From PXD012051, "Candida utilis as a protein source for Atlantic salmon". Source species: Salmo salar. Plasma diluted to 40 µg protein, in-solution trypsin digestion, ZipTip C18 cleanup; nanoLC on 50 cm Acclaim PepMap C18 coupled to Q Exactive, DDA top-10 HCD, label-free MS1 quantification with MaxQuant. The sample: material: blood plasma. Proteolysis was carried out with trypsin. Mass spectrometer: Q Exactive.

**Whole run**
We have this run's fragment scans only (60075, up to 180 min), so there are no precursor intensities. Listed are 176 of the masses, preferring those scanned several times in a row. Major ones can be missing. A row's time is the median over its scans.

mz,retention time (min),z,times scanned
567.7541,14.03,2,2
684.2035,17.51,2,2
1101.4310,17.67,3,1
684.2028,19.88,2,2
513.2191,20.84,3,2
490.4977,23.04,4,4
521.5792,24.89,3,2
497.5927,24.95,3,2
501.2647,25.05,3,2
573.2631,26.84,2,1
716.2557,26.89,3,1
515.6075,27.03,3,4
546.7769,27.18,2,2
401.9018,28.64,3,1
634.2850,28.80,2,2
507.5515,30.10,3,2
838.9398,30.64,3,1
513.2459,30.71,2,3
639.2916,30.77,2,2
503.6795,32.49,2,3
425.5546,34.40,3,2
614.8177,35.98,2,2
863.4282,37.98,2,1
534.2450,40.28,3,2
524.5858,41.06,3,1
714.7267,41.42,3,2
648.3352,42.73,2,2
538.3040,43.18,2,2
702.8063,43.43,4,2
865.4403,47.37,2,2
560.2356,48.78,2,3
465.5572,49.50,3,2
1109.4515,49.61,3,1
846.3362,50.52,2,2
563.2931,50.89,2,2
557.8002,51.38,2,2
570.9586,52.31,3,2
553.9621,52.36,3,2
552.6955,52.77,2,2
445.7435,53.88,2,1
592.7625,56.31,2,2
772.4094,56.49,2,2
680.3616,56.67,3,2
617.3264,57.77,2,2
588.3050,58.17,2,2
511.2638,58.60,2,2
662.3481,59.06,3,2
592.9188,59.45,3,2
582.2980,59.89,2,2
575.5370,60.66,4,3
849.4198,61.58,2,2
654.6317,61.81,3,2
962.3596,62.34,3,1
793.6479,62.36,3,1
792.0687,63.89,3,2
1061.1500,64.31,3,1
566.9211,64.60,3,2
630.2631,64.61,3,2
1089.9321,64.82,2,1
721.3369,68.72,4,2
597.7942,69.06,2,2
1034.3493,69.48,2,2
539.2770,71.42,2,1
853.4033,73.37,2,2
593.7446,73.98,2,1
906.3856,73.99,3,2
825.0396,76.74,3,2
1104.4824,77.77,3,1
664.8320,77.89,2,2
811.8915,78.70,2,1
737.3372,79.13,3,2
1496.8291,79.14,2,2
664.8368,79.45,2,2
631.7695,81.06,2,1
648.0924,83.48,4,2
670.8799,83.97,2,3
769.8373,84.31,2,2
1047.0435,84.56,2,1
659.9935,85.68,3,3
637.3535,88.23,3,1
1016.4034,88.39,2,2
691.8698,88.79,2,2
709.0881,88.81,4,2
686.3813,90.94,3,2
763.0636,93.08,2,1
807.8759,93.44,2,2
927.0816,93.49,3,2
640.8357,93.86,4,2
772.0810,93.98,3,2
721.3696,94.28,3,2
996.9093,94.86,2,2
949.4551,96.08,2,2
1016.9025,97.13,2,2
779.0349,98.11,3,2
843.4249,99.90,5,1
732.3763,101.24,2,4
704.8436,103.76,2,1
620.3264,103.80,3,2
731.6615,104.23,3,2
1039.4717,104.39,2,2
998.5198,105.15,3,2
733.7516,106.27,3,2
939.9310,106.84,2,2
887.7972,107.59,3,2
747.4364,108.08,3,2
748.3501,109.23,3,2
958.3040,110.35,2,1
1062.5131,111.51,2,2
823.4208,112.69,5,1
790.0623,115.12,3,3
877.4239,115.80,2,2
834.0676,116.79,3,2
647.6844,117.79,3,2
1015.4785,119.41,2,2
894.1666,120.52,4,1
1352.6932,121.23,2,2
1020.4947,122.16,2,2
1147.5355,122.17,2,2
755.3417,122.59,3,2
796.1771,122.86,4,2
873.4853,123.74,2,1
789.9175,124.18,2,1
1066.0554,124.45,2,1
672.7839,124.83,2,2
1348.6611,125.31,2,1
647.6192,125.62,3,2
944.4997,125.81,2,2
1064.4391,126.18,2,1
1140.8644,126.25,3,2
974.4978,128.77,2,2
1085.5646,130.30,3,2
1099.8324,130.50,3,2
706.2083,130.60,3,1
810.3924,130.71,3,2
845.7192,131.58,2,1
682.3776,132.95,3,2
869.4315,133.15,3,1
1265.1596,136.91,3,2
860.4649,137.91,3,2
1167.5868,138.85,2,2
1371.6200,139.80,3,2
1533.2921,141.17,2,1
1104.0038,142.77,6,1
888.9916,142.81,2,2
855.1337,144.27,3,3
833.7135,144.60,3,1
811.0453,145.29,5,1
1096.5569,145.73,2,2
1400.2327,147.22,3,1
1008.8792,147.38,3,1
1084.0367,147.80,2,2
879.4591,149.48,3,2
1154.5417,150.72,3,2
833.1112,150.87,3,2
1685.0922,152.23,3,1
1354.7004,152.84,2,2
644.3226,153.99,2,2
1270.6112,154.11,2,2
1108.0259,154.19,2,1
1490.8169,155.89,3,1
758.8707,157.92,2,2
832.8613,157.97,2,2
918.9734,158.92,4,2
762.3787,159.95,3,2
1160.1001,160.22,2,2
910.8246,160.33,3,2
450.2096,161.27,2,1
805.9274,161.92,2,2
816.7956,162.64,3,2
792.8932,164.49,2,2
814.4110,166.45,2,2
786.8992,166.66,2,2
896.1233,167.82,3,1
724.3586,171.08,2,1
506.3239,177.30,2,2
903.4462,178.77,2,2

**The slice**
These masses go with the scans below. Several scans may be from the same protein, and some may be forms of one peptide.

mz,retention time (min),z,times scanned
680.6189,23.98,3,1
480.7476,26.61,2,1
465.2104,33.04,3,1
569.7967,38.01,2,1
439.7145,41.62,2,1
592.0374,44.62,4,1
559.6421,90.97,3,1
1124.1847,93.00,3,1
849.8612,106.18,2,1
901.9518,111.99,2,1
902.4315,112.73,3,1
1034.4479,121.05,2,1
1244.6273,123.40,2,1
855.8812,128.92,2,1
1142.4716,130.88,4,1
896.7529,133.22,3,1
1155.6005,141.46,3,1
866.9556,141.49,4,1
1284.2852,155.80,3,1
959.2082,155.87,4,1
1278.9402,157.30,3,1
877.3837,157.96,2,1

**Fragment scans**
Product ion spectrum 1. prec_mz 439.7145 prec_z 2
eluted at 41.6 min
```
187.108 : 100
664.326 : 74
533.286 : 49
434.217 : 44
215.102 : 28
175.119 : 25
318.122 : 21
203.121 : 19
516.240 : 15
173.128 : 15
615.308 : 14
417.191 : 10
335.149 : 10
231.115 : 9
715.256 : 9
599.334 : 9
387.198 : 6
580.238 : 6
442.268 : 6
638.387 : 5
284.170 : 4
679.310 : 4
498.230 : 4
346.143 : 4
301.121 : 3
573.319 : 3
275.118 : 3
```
Labelled peaks: 175.119 y1 +R, 335.149 y2 +C[+57.0215], 434.217 y3 +V, 533.286 y4 +V, 664.326 y5 +M, 215.102 b2 +DV, 346.143 b3 +M, 318.122 y2-17, 417.191 y3-17, 187.108 a2, 203.121 int(VM-28), 231.115 int(VM)
Proposed sequence: DVMVVC[+57.0215]R (prob. 0.99)

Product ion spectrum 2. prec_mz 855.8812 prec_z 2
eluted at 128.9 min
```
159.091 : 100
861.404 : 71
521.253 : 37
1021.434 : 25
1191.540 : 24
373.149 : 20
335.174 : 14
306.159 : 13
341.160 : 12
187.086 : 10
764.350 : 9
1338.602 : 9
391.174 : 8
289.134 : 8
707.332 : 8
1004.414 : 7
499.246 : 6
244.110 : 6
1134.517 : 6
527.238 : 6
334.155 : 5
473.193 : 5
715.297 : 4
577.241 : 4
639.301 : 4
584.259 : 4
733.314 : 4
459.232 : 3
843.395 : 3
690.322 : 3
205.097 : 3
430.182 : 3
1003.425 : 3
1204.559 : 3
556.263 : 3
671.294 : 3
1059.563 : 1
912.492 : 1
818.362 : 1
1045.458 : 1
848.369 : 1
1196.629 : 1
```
Labelled peaks: 335.174 y3 +GMK, 521.253 y4 +W, 707.332 y5 +W, 764.350 y6 +G, 861.404 y7 +P, 1021.434 y8 +C[+57.0215], 1134.517 y9 +L, 1191.540 y10 +G, 1338.602 y11 +F, 373.149 b3 +GEW, 577.241 b5 +FG, 690.322 b6 +L, 1004.414 b9 +C[+57.0215]PG, 818.362 y13-18(2+), 205.097 int(FG), 306.159 int(WF-28), 334.155 int(WF), 341.160 int(PGW), 391.174 int(WFG), 527.238 int(PGWW), 584.259 int(PGWWG), 715.297 int(PGWWGM), 159.091 W immonium
Proposed sequence: GEWFGLC[+57.0215]PGWWGMK (prob. 0.99)

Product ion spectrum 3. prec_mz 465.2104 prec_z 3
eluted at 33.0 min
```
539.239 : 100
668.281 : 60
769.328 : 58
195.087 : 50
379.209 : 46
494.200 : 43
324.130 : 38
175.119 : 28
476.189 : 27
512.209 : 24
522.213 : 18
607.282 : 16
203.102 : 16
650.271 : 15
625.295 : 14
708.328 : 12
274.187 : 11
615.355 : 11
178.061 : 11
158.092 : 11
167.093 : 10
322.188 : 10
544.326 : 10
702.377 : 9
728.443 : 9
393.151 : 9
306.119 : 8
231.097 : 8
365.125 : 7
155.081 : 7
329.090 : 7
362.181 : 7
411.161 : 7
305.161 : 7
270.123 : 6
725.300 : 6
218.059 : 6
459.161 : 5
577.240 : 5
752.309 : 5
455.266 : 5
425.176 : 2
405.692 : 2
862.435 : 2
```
Labelled peaks: 175.119 y1 +R, 322.188 y2 +F, 379.209 y3 +G, 539.239 y4 +C[+57.0215], 270.123 y4(2+), 668.281 y5 +E, 769.328 y6 +T, 195.087 b2 +GH, 324.130 b3 +E, 411.161 b4 +S, 512.209 b5 +T, 625.295 b6 +I, 158.092 y1-17, 305.161 y2-17, 362.181 y3-17, 522.213 y4-17, 650.271 y5-18, 752.309 y6-17, 306.119 b3-18, 393.151 b4-18, 494.200 b5-18, 607.282 b6-18, 708.328 b7-18, 167.093 a2, 203.102 int(TE-28), 218.059 int(C[+57.0215]G), 231.097 int(TE), 365.125 int(C[+57.0215]GF)
Proposed sequence: GHESTITEC[+57.0215]GFR (prob. 0.99)

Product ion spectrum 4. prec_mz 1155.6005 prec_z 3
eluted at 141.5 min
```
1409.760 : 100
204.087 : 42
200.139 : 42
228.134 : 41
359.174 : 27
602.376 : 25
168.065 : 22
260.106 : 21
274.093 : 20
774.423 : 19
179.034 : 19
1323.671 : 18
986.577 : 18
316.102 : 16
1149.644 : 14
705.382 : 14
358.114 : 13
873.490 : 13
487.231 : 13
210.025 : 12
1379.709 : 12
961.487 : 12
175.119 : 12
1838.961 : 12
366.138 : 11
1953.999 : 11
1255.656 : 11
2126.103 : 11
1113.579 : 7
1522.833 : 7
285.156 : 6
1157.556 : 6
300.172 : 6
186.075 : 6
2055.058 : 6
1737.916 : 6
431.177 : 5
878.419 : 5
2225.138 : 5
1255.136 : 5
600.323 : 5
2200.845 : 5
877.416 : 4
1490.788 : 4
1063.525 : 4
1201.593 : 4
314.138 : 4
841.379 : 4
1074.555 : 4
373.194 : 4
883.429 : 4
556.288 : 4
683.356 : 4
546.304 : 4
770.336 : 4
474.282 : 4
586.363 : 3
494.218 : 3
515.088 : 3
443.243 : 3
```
Labelled peaks: 175.119 y1 +R, 474.282 y3 +WI, 602.376 y4 +K, 774.423 y6 +GD, 873.490 y7 +V, 986.577 y8 +L, 1149.644 y9 +Y, 1409.760 y11 +PY, 705.382 y11(2+), 1522.833 y12 +I, 1737.916 y14 +SQ, 1838.961 y15 +T, 1953.999 y16 +D, 2055.058 y17 +T, 2126.103 y18 +A, 2225.138 y19 +V, 1255.136 y22(2+) +GQV, 228.134 b2 +NL, 359.174 b3 +M, 487.231 b4 +Q, 600.323 b5 +I, 200.139 a2, 260.106 int(MQ), 285.156 int(GQV), 300.172 int(WI)
Proposed sequence: NLMQIDAGLGQVVATDTSQIPYYLVGDKWIR (prob. 0.99)

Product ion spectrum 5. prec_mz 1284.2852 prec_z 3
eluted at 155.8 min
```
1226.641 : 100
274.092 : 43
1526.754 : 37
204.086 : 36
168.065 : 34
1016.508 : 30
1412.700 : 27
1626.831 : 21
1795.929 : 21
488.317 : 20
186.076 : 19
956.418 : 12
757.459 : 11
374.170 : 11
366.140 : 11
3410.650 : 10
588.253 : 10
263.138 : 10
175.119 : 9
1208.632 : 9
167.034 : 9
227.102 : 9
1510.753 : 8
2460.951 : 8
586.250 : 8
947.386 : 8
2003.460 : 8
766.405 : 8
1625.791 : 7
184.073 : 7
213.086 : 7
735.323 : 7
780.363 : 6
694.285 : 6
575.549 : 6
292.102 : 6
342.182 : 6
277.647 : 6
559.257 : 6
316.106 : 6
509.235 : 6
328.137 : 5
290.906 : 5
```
Labelled peaks: 175.119 y1 +R, 488.317 y4 +SII, 766.405 y6 +YD, 1016.508 y8 +SY, 1226.641 y10 +PI, 1412.700 y12 +GE, 1526.754 y13 +N, 1625.791 y14 +V, 1795.929 y16 +GL, 263.138 b2 +YV, 1208.632 y10-18, 509.235 b4-18, 956.418 b9-18, 213.086 int(PD), 227.102 int(PE), 374.170 int(FPE), 586.250 int(PDFPE)
Proposed sequence: YVYTATSGMPDFPEFM[+15.9949]TVGLVNGEPISYYDSIIR picked at isotope +2 (prob. 0.75) / YVYTATSGM[+15.9949]PDFPEFMTVGLVNGEPISYYDSIIR picked at isotope +2 (prob. 0.10)
The site of the modification is ambiguous.

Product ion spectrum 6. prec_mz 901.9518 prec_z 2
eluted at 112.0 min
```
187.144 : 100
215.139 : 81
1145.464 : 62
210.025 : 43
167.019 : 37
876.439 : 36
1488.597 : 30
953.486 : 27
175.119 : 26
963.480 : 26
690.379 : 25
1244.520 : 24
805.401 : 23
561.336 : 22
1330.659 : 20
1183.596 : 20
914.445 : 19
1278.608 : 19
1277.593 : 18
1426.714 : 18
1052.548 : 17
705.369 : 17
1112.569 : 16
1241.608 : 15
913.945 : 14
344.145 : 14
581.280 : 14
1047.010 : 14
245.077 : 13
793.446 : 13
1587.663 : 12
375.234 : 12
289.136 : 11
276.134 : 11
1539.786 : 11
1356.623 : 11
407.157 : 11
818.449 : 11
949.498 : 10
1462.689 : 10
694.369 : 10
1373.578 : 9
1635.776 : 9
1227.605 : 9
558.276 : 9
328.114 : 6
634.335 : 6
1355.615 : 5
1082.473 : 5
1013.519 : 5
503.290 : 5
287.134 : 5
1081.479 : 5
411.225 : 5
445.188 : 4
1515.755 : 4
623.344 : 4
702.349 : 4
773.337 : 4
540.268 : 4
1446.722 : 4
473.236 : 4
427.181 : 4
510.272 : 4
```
Labelled peaks: 175.119 y1 +R, 510.272 y4 +YAT, 623.344 y5 +L, 793.446 y7 +GI, 953.486 y8 +C[+57.0215], 1052.548 y9 +V, 1183.596 y10 +M, 1330.659 y11 +F, 1515.755 y13 +NA, 473.236 b5
Proposed sequence: SVTNAFMVC[+57.0215]GILYATR (prob. 0.90)

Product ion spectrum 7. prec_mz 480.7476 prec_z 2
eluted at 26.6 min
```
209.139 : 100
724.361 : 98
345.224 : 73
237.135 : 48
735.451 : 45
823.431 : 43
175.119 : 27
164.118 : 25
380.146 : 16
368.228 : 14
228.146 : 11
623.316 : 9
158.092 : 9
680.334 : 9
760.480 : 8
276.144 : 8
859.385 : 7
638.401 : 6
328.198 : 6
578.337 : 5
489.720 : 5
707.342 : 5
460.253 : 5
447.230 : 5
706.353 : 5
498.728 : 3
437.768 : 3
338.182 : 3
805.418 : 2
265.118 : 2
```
Labelled peaks: 175.119 y1 +R, 345.224 y3 +LG, 460.253 y4 +D, 623.316 y5 +Y, 724.361 y6 +T, 823.431 y7 +V, 237.135 b2 +HV, 338.182 b3 +T, 158.092 y1-17, 328.198 y3-17, 706.353 y6-18, 707.342 y6-17, 805.418 y7-18, 209.139 a2, 265.118 int(TY), 380.146 int(TYD)
Proposed sequence: HVTYDLGR (prob. 0.99)

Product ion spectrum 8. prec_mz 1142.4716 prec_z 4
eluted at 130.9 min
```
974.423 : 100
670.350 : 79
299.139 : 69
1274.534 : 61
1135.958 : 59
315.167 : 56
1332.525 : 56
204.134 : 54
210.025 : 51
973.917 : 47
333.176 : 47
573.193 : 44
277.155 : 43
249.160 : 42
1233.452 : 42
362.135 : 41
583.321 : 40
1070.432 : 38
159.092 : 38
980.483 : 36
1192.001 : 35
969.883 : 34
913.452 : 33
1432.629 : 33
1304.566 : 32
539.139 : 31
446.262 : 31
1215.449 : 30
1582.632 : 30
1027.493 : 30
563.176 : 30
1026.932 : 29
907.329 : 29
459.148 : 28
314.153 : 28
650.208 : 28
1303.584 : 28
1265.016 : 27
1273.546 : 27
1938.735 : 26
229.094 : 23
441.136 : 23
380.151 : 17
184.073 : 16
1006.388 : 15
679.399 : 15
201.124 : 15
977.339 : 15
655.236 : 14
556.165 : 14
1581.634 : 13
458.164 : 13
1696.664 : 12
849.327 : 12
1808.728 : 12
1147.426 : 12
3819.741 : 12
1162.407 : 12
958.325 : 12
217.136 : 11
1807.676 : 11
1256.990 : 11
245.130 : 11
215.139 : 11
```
Labelled peaks: 204.134 y2 +GK, 333.176 y3 +E, 446.262 y4 +I, 583.321 y5 +H, 670.350 y6 +S, 913.452 y8 +GW, 1027.493 y9 +N, 1696.664 y14, 315.167 y3-18, 1070.432 y18-18(2+), 299.139 a2, 458.164 int(NNND), 459.148 int(NNDD), 159.092 W immonium
Proposed sequence: YYSC[+57.0215]GPFGC[+57.0215]WAVNNNDDIYLM[+15.9949]SLNQDC[+57.0215]QNNGWSHIEGK, carrying an aluminium ion in place of three protons (+23.958 Da) at an undetermined site (prob. 0.40)

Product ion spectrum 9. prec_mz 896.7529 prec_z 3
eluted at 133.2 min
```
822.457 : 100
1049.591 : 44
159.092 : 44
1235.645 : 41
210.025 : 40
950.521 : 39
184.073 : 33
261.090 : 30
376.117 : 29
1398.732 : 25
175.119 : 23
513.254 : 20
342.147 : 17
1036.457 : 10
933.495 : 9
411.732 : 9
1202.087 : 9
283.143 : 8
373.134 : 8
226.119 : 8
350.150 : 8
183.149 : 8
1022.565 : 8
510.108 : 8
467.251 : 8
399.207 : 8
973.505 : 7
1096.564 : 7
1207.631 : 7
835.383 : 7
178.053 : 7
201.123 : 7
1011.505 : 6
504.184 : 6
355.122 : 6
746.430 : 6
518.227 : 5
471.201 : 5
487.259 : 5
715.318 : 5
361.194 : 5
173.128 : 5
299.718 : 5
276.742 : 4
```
Labelled peaks: 175.119 y1 +R, 399.207 y3 +SH, 513.254 y4 +N, 822.457 y7 +PLV, 411.732 y7(2+), 950.521 y8 +Q, 1049.591 y9 +V, 1235.645 y10 +W, 1398.732 y11 +Y, 342.147 b3 +[-17.0265]-QVM, 933.495 y8-17, 467.251 y8-17(2+), 226.119 int(QP), 261.090 int(ME), 350.150 int(YW), 355.122 int(EDQ-18), 373.134 int(EDQ), 376.117 int(MED), 159.092 W immonium
Proposed sequence: [-17.0265]-QVMEDQEGSGVFYWVQPLVNSHR (prob. 0.90)

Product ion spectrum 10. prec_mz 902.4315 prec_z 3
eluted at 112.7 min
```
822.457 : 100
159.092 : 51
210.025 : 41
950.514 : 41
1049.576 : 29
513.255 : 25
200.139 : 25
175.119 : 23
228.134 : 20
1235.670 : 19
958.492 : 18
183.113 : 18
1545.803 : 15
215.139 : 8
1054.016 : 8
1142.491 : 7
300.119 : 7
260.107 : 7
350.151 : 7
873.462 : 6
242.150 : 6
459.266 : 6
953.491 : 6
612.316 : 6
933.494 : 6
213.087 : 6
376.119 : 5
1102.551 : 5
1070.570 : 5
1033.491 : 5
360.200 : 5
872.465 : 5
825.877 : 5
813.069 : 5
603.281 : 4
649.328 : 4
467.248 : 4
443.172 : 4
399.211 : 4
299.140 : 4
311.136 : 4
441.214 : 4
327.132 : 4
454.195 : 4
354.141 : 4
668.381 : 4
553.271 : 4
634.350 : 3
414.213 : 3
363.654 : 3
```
Against scan 9, the neutral mass is about 17.04 Da heavier. Shared peaks include scan 9's y1, y3, y4, y7, y8, y9 and y10.
Labelled peaks: 175.119 y1 +R, 399.211 y3 +SH, 513.255 y4 +N, 612.316 y5 +V, 822.457 y7 +PL, 950.514 y8 +Q, 1049.576 y9 +V, 1235.670 y10 +W, 1545.803 y12 +FY, 228.134 b2 +QV, 933.494 y8-17, 467.248 y8-17(2+), 1142.491 b11-18, 200.139 a2, 311.136 int(FY), 350.151 int(YW), 376.119 int(MED), 414.213 int(WVQ), 159.092 W immonium
Proposed sequence: QVMEDQEGSGVFYWVQPLVNSHR (prob. 0.90)

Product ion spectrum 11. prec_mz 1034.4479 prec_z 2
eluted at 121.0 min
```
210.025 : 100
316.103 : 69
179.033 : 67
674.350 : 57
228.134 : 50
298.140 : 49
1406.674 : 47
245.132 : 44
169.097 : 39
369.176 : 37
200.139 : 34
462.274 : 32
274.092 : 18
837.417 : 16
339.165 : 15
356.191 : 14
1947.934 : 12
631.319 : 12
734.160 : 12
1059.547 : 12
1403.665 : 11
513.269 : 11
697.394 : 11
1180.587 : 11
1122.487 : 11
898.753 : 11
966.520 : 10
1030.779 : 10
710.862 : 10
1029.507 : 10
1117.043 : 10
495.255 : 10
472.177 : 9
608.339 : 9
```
Labelled peaks: none made
Proposed sequence: not identified

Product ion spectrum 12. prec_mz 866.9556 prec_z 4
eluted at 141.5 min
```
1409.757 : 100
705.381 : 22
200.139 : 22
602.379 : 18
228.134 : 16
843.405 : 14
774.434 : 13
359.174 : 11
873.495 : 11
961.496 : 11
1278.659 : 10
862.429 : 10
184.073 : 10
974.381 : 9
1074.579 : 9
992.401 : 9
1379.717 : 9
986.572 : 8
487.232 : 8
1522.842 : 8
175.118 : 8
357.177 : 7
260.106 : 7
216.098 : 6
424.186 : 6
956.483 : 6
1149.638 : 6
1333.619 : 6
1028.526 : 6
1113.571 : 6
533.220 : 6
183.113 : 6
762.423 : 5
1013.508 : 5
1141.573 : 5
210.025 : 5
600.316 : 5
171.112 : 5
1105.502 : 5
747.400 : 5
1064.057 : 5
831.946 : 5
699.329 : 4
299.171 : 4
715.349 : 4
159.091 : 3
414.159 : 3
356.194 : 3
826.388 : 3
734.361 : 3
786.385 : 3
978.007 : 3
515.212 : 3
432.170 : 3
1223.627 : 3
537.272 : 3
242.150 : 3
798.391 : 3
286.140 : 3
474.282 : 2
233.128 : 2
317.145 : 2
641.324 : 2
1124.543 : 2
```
The same neutral mass as scan 4, at another charge and at about the same time. Shared peaks include scan 4's y4, y6, y7, y8, y9, y11, y11(2+) and y12.
Labelled peaks: 175.118 y1 +R, 474.282 y3 +WI, 602.379 y4 +K, 774.434 y6 +GD, 873.495 y7 +V, 986.572 y8 +L, 1149.638 y9 +Y, 1409.757 y11 +PY, 705.381 y11(2+), 1522.842 y12 +I, 228.134 b2 +NL, 359.174 b3 +M, 487.232 b4 +Q, 600.316 b5 +I, 715.349 b6 +D, 786.385 b7 +A, 843.405 b8 +G, 956.483 b9 +L, 1013.508 b10 +G, 1141.573 b11 +Q, 1124.543 b11-17, 200.139 a2, 1113.571 a11, 171.112 int(GL), 216.098 int(SQ), 242.150 int(QI), 260.106 int(MQ), 299.171 int(LGQ), 317.145 int(TSQ), 356.194 int(GLGQ), 357.177 int(QID), 424.186 int(PYY), 432.170 int(DTSQ), 537.272 int(IPYY), 159.091 W immonium
Proposed sequence: NLMQIDAGLGQVVATDTSQIPYYLVGDKWIR (prob. 0.99)

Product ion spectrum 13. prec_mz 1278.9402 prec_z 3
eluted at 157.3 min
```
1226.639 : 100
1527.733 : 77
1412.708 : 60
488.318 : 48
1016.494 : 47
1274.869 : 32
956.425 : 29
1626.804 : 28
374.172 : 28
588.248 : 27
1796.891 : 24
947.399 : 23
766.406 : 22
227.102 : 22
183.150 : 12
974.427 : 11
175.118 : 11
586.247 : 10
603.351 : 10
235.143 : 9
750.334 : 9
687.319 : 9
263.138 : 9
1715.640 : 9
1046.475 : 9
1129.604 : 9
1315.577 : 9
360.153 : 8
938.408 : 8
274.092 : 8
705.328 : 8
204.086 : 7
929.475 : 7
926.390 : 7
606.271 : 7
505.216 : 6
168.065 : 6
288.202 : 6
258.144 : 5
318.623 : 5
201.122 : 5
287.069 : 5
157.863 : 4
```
Labelled peaks: 175.118 y1 +R, 288.202 y2 +I, 488.318 y4 +SI, 603.351 y5 +D, 766.406 y6 +Y, 929.475 y7 +Y, 1016.494 y8 +S, 1129.604 y9 +I, 1226.639 y10 +P, 1412.708 y12 +GE, 1527.733 y13 +N[+0.9840], 1626.804 y14 +V, 1796.891 y16 +GL, 263.138 b2 +YV, 974.427 b9, 956.425 b9-18, 1315.577 b12-18, 235.143 a2, 201.122 int(TV), 227.102 int(PE), 258.144 int(TVG), 360.153 int(PDF), 374.172 int(FPE), 586.247 int(PDFPE), 705.328 int(PEFMTV)
Proposed sequence: YVYTATSGMPDFPEFMTVGLVN[+0.9840]GEPISYYDSIIR picked at isotope +1 (prob. 0.90)

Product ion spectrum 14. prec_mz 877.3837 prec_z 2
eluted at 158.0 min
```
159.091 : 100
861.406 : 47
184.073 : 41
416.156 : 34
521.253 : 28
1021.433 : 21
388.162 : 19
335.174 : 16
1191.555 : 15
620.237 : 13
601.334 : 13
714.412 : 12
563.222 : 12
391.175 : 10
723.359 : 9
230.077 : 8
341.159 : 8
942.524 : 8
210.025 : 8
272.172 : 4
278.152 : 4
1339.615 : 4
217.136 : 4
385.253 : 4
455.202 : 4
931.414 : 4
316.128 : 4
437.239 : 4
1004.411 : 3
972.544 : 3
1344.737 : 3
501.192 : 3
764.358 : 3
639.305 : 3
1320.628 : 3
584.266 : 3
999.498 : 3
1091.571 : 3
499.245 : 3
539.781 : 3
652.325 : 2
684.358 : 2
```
Against scan 2, this peptide measures about 43.00 Da heavier. The peaks in common include scan 2's y3, y4, y6, y7, y8 and y10. Moved by the same mass: scan 2's b3 to 416.156, b5 to 620.237.
Labelled peaks: 278.152 y2 +MK, 335.174 y3 +G, 521.253 y4 +W, 764.358 y6 +GW, 861.406 y7 +P, 1021.433 y8 +C[+57.0215], 1191.555 y10 +GL, 230.077 b2 +[+43.0058]-GE, 416.156 b3 +W, 563.222 b4 +F, 620.237 b5 +G, 1004.411 y8-17, 388.162 a3, 316.128 int(EW), 341.159 int(PGW), 391.175 int(WFG), 501.192 int(C[+57.0215]PGW), 159.091 W immonium
Proposed sequence: [+43.0058]-GEWFGLC[+57.0215]PGWWGMK (prob. 0.90)

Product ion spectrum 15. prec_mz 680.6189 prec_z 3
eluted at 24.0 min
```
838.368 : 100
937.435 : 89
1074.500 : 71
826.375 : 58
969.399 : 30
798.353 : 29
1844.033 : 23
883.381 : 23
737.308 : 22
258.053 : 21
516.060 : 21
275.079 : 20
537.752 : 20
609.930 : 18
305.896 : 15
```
Labelled peaks: 737.308 y6, 838.368 y7 +T, 937.435 y8 +V, 1074.500 y9 +H, 537.752 y9(2+), 826.375 y14(2+), 883.381 y15(2+) +N, 275.079 b2 +NC[+57.0215], 258.053 b2-17
Proposed sequence: NC[+57.0215]NGGYYHHVTC[+57.0215]SESVR (prob. 0.90)

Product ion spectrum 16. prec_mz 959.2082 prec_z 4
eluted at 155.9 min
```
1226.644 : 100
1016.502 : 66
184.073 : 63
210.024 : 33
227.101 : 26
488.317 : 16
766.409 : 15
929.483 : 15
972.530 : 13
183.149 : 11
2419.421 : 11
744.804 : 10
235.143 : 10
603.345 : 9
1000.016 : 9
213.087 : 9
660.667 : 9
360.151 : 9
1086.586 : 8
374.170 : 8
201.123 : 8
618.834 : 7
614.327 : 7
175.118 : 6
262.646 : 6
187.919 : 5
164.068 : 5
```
Labelled peaks: 175.118 y1 +R, 488.317 y4 +SII, 603.345 y5 +D, 766.409 y6 +Y, 929.483 y7 +Y, 1016.502 y8 +S, 1226.644 y10 +PI, 235.143 a2, 201.123 int(TV), 213.087 int(PD), 227.101 int(PE), 374.170 int(FPE)
Proposed sequence: YVYTATSGMPDFPEFMTVGLVNGEPISYYDSIIR picked at isotope +1 (prob. 0.40) / YVYTATSGMPDFPEFMTVGLVN[+0.9840]GEPISYYDSIIR (prob. 0.20)
A deamidated peptide is hard to tell from a heavier isotope of the unmodified one.

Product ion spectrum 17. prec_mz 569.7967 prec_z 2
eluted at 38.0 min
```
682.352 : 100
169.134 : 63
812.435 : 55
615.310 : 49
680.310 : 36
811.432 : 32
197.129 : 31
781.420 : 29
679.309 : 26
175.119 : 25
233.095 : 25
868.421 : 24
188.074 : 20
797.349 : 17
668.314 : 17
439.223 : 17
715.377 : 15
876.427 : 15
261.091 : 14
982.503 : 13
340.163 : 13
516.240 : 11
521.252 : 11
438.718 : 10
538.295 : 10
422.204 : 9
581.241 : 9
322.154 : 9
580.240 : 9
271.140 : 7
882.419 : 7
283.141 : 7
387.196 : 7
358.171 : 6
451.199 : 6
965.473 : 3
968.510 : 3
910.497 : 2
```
Labelled peaks: 175.119 y1 +R, 439.223 y3 +YT, 538.295 y4 +V, 682.352 y6 +GS, 781.420 y7 +V, 982.503 y9 +NS, 271.140 b3 +GVN, 358.171 b4 +S, 422.204 y3-17, 965.473 y9-17, 340.163 b4-18
Proposed sequence: GVNSVGSVYTR (prob. 0.99)

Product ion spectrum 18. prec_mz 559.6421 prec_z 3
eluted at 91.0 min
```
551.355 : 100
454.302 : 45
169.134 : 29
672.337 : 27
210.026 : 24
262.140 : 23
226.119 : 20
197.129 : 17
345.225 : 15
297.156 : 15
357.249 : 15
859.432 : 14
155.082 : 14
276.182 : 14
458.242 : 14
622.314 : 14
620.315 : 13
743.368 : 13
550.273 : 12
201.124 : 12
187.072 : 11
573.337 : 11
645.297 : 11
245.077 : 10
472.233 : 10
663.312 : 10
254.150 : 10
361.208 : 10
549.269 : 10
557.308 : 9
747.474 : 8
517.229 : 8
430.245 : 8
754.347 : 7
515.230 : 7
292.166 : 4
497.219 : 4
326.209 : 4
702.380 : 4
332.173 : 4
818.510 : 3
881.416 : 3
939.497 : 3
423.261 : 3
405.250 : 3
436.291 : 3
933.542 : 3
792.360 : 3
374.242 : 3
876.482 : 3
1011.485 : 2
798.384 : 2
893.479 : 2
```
Labelled peaks: 357.249 y3 +PIK, 454.302 y4 +P, 551.355 y5 +P, 276.182 y5(2+), 747.474 y7 +PV, 374.242 y7(2+), 818.510 y8 +A, 933.542 y9 +D, 187.072 b2 +GE, 743.368 b8, 436.291 y4-18, 254.150 int(PGV), 292.166 int(PPP), 405.250 int(PPPI), 458.242 int(PGVGF), 557.308 int(PGVGFV)
Proposed sequence: GEPGVGFVDAPVPPPIK picked at isotope +1 (prob. 0.90)

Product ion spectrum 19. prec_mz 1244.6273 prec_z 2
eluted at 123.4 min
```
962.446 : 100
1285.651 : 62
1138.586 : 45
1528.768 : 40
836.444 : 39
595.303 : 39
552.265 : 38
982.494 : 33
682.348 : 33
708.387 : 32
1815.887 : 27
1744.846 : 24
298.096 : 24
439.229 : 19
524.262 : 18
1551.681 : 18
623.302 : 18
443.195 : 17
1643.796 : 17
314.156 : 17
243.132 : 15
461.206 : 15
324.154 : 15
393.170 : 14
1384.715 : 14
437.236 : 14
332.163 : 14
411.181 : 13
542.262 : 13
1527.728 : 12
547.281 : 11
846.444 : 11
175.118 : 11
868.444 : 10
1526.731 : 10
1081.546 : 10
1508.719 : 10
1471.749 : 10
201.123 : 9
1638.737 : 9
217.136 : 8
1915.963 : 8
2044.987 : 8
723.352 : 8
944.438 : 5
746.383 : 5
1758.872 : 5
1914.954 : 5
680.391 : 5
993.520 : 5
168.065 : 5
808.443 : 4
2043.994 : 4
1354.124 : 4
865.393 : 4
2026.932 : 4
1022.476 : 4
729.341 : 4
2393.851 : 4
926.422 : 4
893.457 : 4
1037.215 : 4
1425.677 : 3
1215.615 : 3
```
Against scan 17, the neutral mass is about 1349.66 Da heavier. The peaks in common include that scan's y1, y3, y6 and y9.
Labelled peaks: 175.118 y1 +R, 439.229 y3 +YT, 682.348 y6 +GSV, 868.444 y8 +SV, 982.494 y9 +N, 1138.586 y11 +GV, 1285.651 y12 +F, 1384.715 y13 +V, 1471.749 y14 +S, 1528.768 y15 +G, 1643.796 y16 +D, 1744.846 y17 +T, 1815.887 y18 +A, 1914.954 y19 +V, 2043.994 y20 +E, 201.123 b2 +LS, 332.163 b3 +M, 314.156 b3-18, 243.132 int(IE), 461.206 int(SMIE), 1915.963 y19 13C, 2044.987 y20 13C
Proposed sequence: LSMIEVATDGSVFGVNSVGSVYTR (prob. 0.99)

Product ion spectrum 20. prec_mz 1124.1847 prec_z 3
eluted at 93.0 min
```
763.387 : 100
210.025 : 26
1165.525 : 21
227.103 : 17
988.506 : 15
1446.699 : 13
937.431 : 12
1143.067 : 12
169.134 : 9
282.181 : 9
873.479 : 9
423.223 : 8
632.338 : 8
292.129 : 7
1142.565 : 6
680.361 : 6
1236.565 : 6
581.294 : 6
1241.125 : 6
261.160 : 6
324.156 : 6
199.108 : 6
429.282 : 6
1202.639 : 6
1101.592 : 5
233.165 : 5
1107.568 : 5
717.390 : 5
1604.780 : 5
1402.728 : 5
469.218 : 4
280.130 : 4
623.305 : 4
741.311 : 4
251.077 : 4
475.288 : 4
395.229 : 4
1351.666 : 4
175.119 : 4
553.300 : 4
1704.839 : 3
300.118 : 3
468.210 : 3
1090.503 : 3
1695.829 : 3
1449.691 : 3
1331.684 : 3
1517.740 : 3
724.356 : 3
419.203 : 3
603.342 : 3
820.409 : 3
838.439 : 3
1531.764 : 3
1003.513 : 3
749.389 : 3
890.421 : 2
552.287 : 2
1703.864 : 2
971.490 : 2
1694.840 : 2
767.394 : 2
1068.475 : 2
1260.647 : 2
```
Labelled peaks: 175.119 y1 +R, 581.294 y9(2+), 1695.829 y14, 280.130 b5(2+)
Proposed sequence: NKDSNMDDSSTHLDIYSGLNSNLNRQHHR picked at isotope +2 (prob. 0.20) / C[+57.0215]TNTLAC[+57.0215]LNLDSMAWESVLMDSLEDNIPR picked at isotope +2 (prob. 0.20)
More than one peptide fits the precursor and some of the fragments.

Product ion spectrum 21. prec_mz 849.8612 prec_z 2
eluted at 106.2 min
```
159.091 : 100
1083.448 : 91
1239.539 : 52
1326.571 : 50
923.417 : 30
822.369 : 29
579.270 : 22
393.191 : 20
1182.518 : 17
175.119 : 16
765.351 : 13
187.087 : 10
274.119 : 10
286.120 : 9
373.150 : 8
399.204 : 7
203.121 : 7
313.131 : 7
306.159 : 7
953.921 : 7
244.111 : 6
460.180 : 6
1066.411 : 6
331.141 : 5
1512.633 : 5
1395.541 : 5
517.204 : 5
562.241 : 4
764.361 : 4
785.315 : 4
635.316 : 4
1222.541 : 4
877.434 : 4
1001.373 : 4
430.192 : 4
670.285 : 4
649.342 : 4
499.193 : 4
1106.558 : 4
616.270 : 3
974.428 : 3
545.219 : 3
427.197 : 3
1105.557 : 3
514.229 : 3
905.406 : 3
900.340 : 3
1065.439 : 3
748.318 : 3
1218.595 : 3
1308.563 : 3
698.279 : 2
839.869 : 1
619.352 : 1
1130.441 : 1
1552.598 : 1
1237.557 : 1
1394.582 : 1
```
Labelled peaks: 175.119 y1 +R, 306.159 y2 +M, 393.191 y3 +S, 579.270 y4 +W, 765.351 y5 +W, 822.369 y6 +G, 923.417 y7 +T, 1083.448 y8 +C[+57.0215], 1182.518 y9 +V, 1239.539 y10 +G, 1326.571 y11 +S, 373.150 b3 +GEW, 460.180 b4 +S, 517.204 b5 +G, 616.270 b6 +V, 562.241 y4-17, 748.318 y5-17, 905.406 y7-18, 1065.439 y8-18, 1308.563 y11-18, 499.193 b5-18, 274.119 int(WS), 313.131 int(WSG-18), 331.141 int(WSG), 159.091 W immonium
Proposed sequence: GEWSGVC[+57.0215]TGWWSMR (prob. 0.99)

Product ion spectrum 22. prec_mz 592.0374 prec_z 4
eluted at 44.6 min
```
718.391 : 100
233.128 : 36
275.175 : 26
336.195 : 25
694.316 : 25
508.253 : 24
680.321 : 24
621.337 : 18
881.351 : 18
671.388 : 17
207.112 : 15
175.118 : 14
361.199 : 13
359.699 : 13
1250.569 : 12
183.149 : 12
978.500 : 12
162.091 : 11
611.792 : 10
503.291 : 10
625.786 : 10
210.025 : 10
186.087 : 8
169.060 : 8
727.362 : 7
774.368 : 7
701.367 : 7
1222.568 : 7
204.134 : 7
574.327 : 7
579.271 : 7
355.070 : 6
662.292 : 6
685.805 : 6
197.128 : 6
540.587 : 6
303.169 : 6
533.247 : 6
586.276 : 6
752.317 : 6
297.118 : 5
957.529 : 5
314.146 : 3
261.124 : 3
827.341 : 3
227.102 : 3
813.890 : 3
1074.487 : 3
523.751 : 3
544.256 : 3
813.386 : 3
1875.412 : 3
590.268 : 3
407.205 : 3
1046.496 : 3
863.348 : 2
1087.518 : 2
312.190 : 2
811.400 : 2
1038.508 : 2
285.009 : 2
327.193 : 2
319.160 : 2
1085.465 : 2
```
Labelled peaks: 175.118 y1 +R, 407.205 y3 +MT, 508.253 y4 +T, 621.337 y5 +L, 718.391 y6 +P, 359.699 y6(2+), 978.500 y8 +PY, 727.362 y17(3+), 186.087 b2 +GQ, 314.146 b3 +Q, 544.256 b9(2+), 1250.569 b10 +Y, 625.786 b10(2+), 694.316 b11(2+) +H, 701.367 y6-17, 169.060 b2-17, 297.118 b3-17, 685.805 b11-17(2+), 1222.568 a10, 233.128 int(PY-28), 261.124 int(PY), 312.190 int(PLT)
Proposed sequence: GQQYHRPYGYHPYPLTMTR (prob. 0.99)

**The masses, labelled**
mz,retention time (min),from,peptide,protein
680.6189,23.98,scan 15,NC[+57.0215]NGGYYHHVTC[+57.0215]SESVR,Scavenger receptor cysteine-rich type 1 protein M130 isoform X1 (A0A1S3M5V7)
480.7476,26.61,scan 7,HVTYDLGR,fel
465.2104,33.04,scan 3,GHESTITEC[+57.0215]GFR,Scavenger receptor cysteine-rich type 1 protein M130 isoform X1 (A0A1S3M5V7)
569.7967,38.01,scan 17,GVNSVGSVYTR,fel
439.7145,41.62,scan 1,DVMVVC[+57.0215]R,Scavenger receptor cysteine-rich type 1 protein M130 isoform X1 (A0A1S3M5V7)
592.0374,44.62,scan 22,GQQYHRPYGYHPYPLTMTR,Alpha-2-macroglobulin (A0ABM3FAY5)
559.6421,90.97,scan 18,GEPGVGFVDAPVPPPIK picked at isotope +1,Alpha-2-macroglobulin (A0ABM3FAY5)
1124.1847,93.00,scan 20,NKDSNMDDSSTHLDIYSGLNSNLNRQHHR picked at isotope +2 (only a guess),-
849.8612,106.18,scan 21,GEWSGVC[+57.0215]TGWWSMR,Scavenger receptor cysteine-rich type 1 protein M130 isoform X1 (A0A1S3M5V7)
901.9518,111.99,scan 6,SVTNAFMVC[+57.0215]GILYATR,si:ch211-194m7.8
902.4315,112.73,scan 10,QVMEDQEGSGVFYWVQPLVNSHR,si:ch211-194m7.8
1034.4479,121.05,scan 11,not assigned,-
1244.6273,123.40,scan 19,LSMIEVATDGSVFGVNSVGSVYTR,fel
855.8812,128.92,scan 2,GEWFGLC[+57.0215]PGWWGMK,Scavenger receptor cysteine-rich type 1 protein M130 isoform X1 (A0A1S3M5V7)
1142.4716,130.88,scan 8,YYSC[+57.0215]GPFGC[+57.0215]WAVNNNDDIYLM[+15.9949]SLNQDC[+57.0215]QNNGWSHIEGK with an aluminium ion in place of three protons (+23.958 Da) (unlocalised) (only a guess),"fel, if the peptide is right"
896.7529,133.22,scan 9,[-17.0265]-QVMEDQEGSGVFYWVQPLVNSHR,si:ch211-194m7.8
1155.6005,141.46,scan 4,NLMQIDAGLGQVVATDTSQIPYYLVGDKWIR,fel
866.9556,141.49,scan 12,NLMQIDAGLGQVVATDTSQIPYYLVGDKWIR,fel
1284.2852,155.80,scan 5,YVYTATSGMPDFPEFM[+15.9949]TVGLVNGEPISYYDSIIR picked at isotope +2 (site uncertain),a variant or close relative of Major histocompatibility complex class I-related gene protein isoform X1 (A0A1S3PYN4)
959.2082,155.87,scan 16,YVYTATSGMPDFPEFMTVGLVNGEPISYYDSIIR picked at isotope +1 (only a guess),"a variant or close relative of Major histocompatibility complex class I-related gene protein isoform X1 (A0A1S3PYN4), if the peptide is right"
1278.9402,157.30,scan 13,YVYTATSGMPDFPEFMTVGLVN[+0.9840]GEPISYYDSIIR picked at isotope +1,a variant or close relative of Major histocompatibility complex class I-related gene protein isoform X1 (A0A1S3PYN4)
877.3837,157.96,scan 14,[+43.0058]-GEWFGLC[+57.0215]PGWWGMK,Scavenger receptor cysteine-rich type 1 protein M130 isoform X1 (A0A1S3M5V7)

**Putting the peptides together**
- Scans 1, 2, 3, 14, 15 and 21: 5 peptides of Scavenger receptor cysteine-rich type 1 protein M130 isoform X1 (LOC106570622, A0A1S3M5V7). These scans cover residues 136-156, 186-197, 249-262 and 314-330 of its 527 residues.
- Scans 4, 7, 12, 17 and 19: 4 peptides of Fish-egg lectin isoform X1 (fel, A0ABM3F1X3). These scans cover residues 30-60, 186-209 and 233-240 of its 255 residues. Scan 8 may belong here too.
- Scans 6, 9 and 10: 2 peptides of Olfactomedin-4 (si:ch211-194m7.8, A0A1S3KM81). These scans cover residues 219-241 and 381-396 of its 458 residues.
- Scans 18 and 22: 2 peptides of Alpha-2-macroglobulin (LOC106612537, A0ABM3FAY5). These scans cover residues 706-724 and 739-755 of its 1472 residues.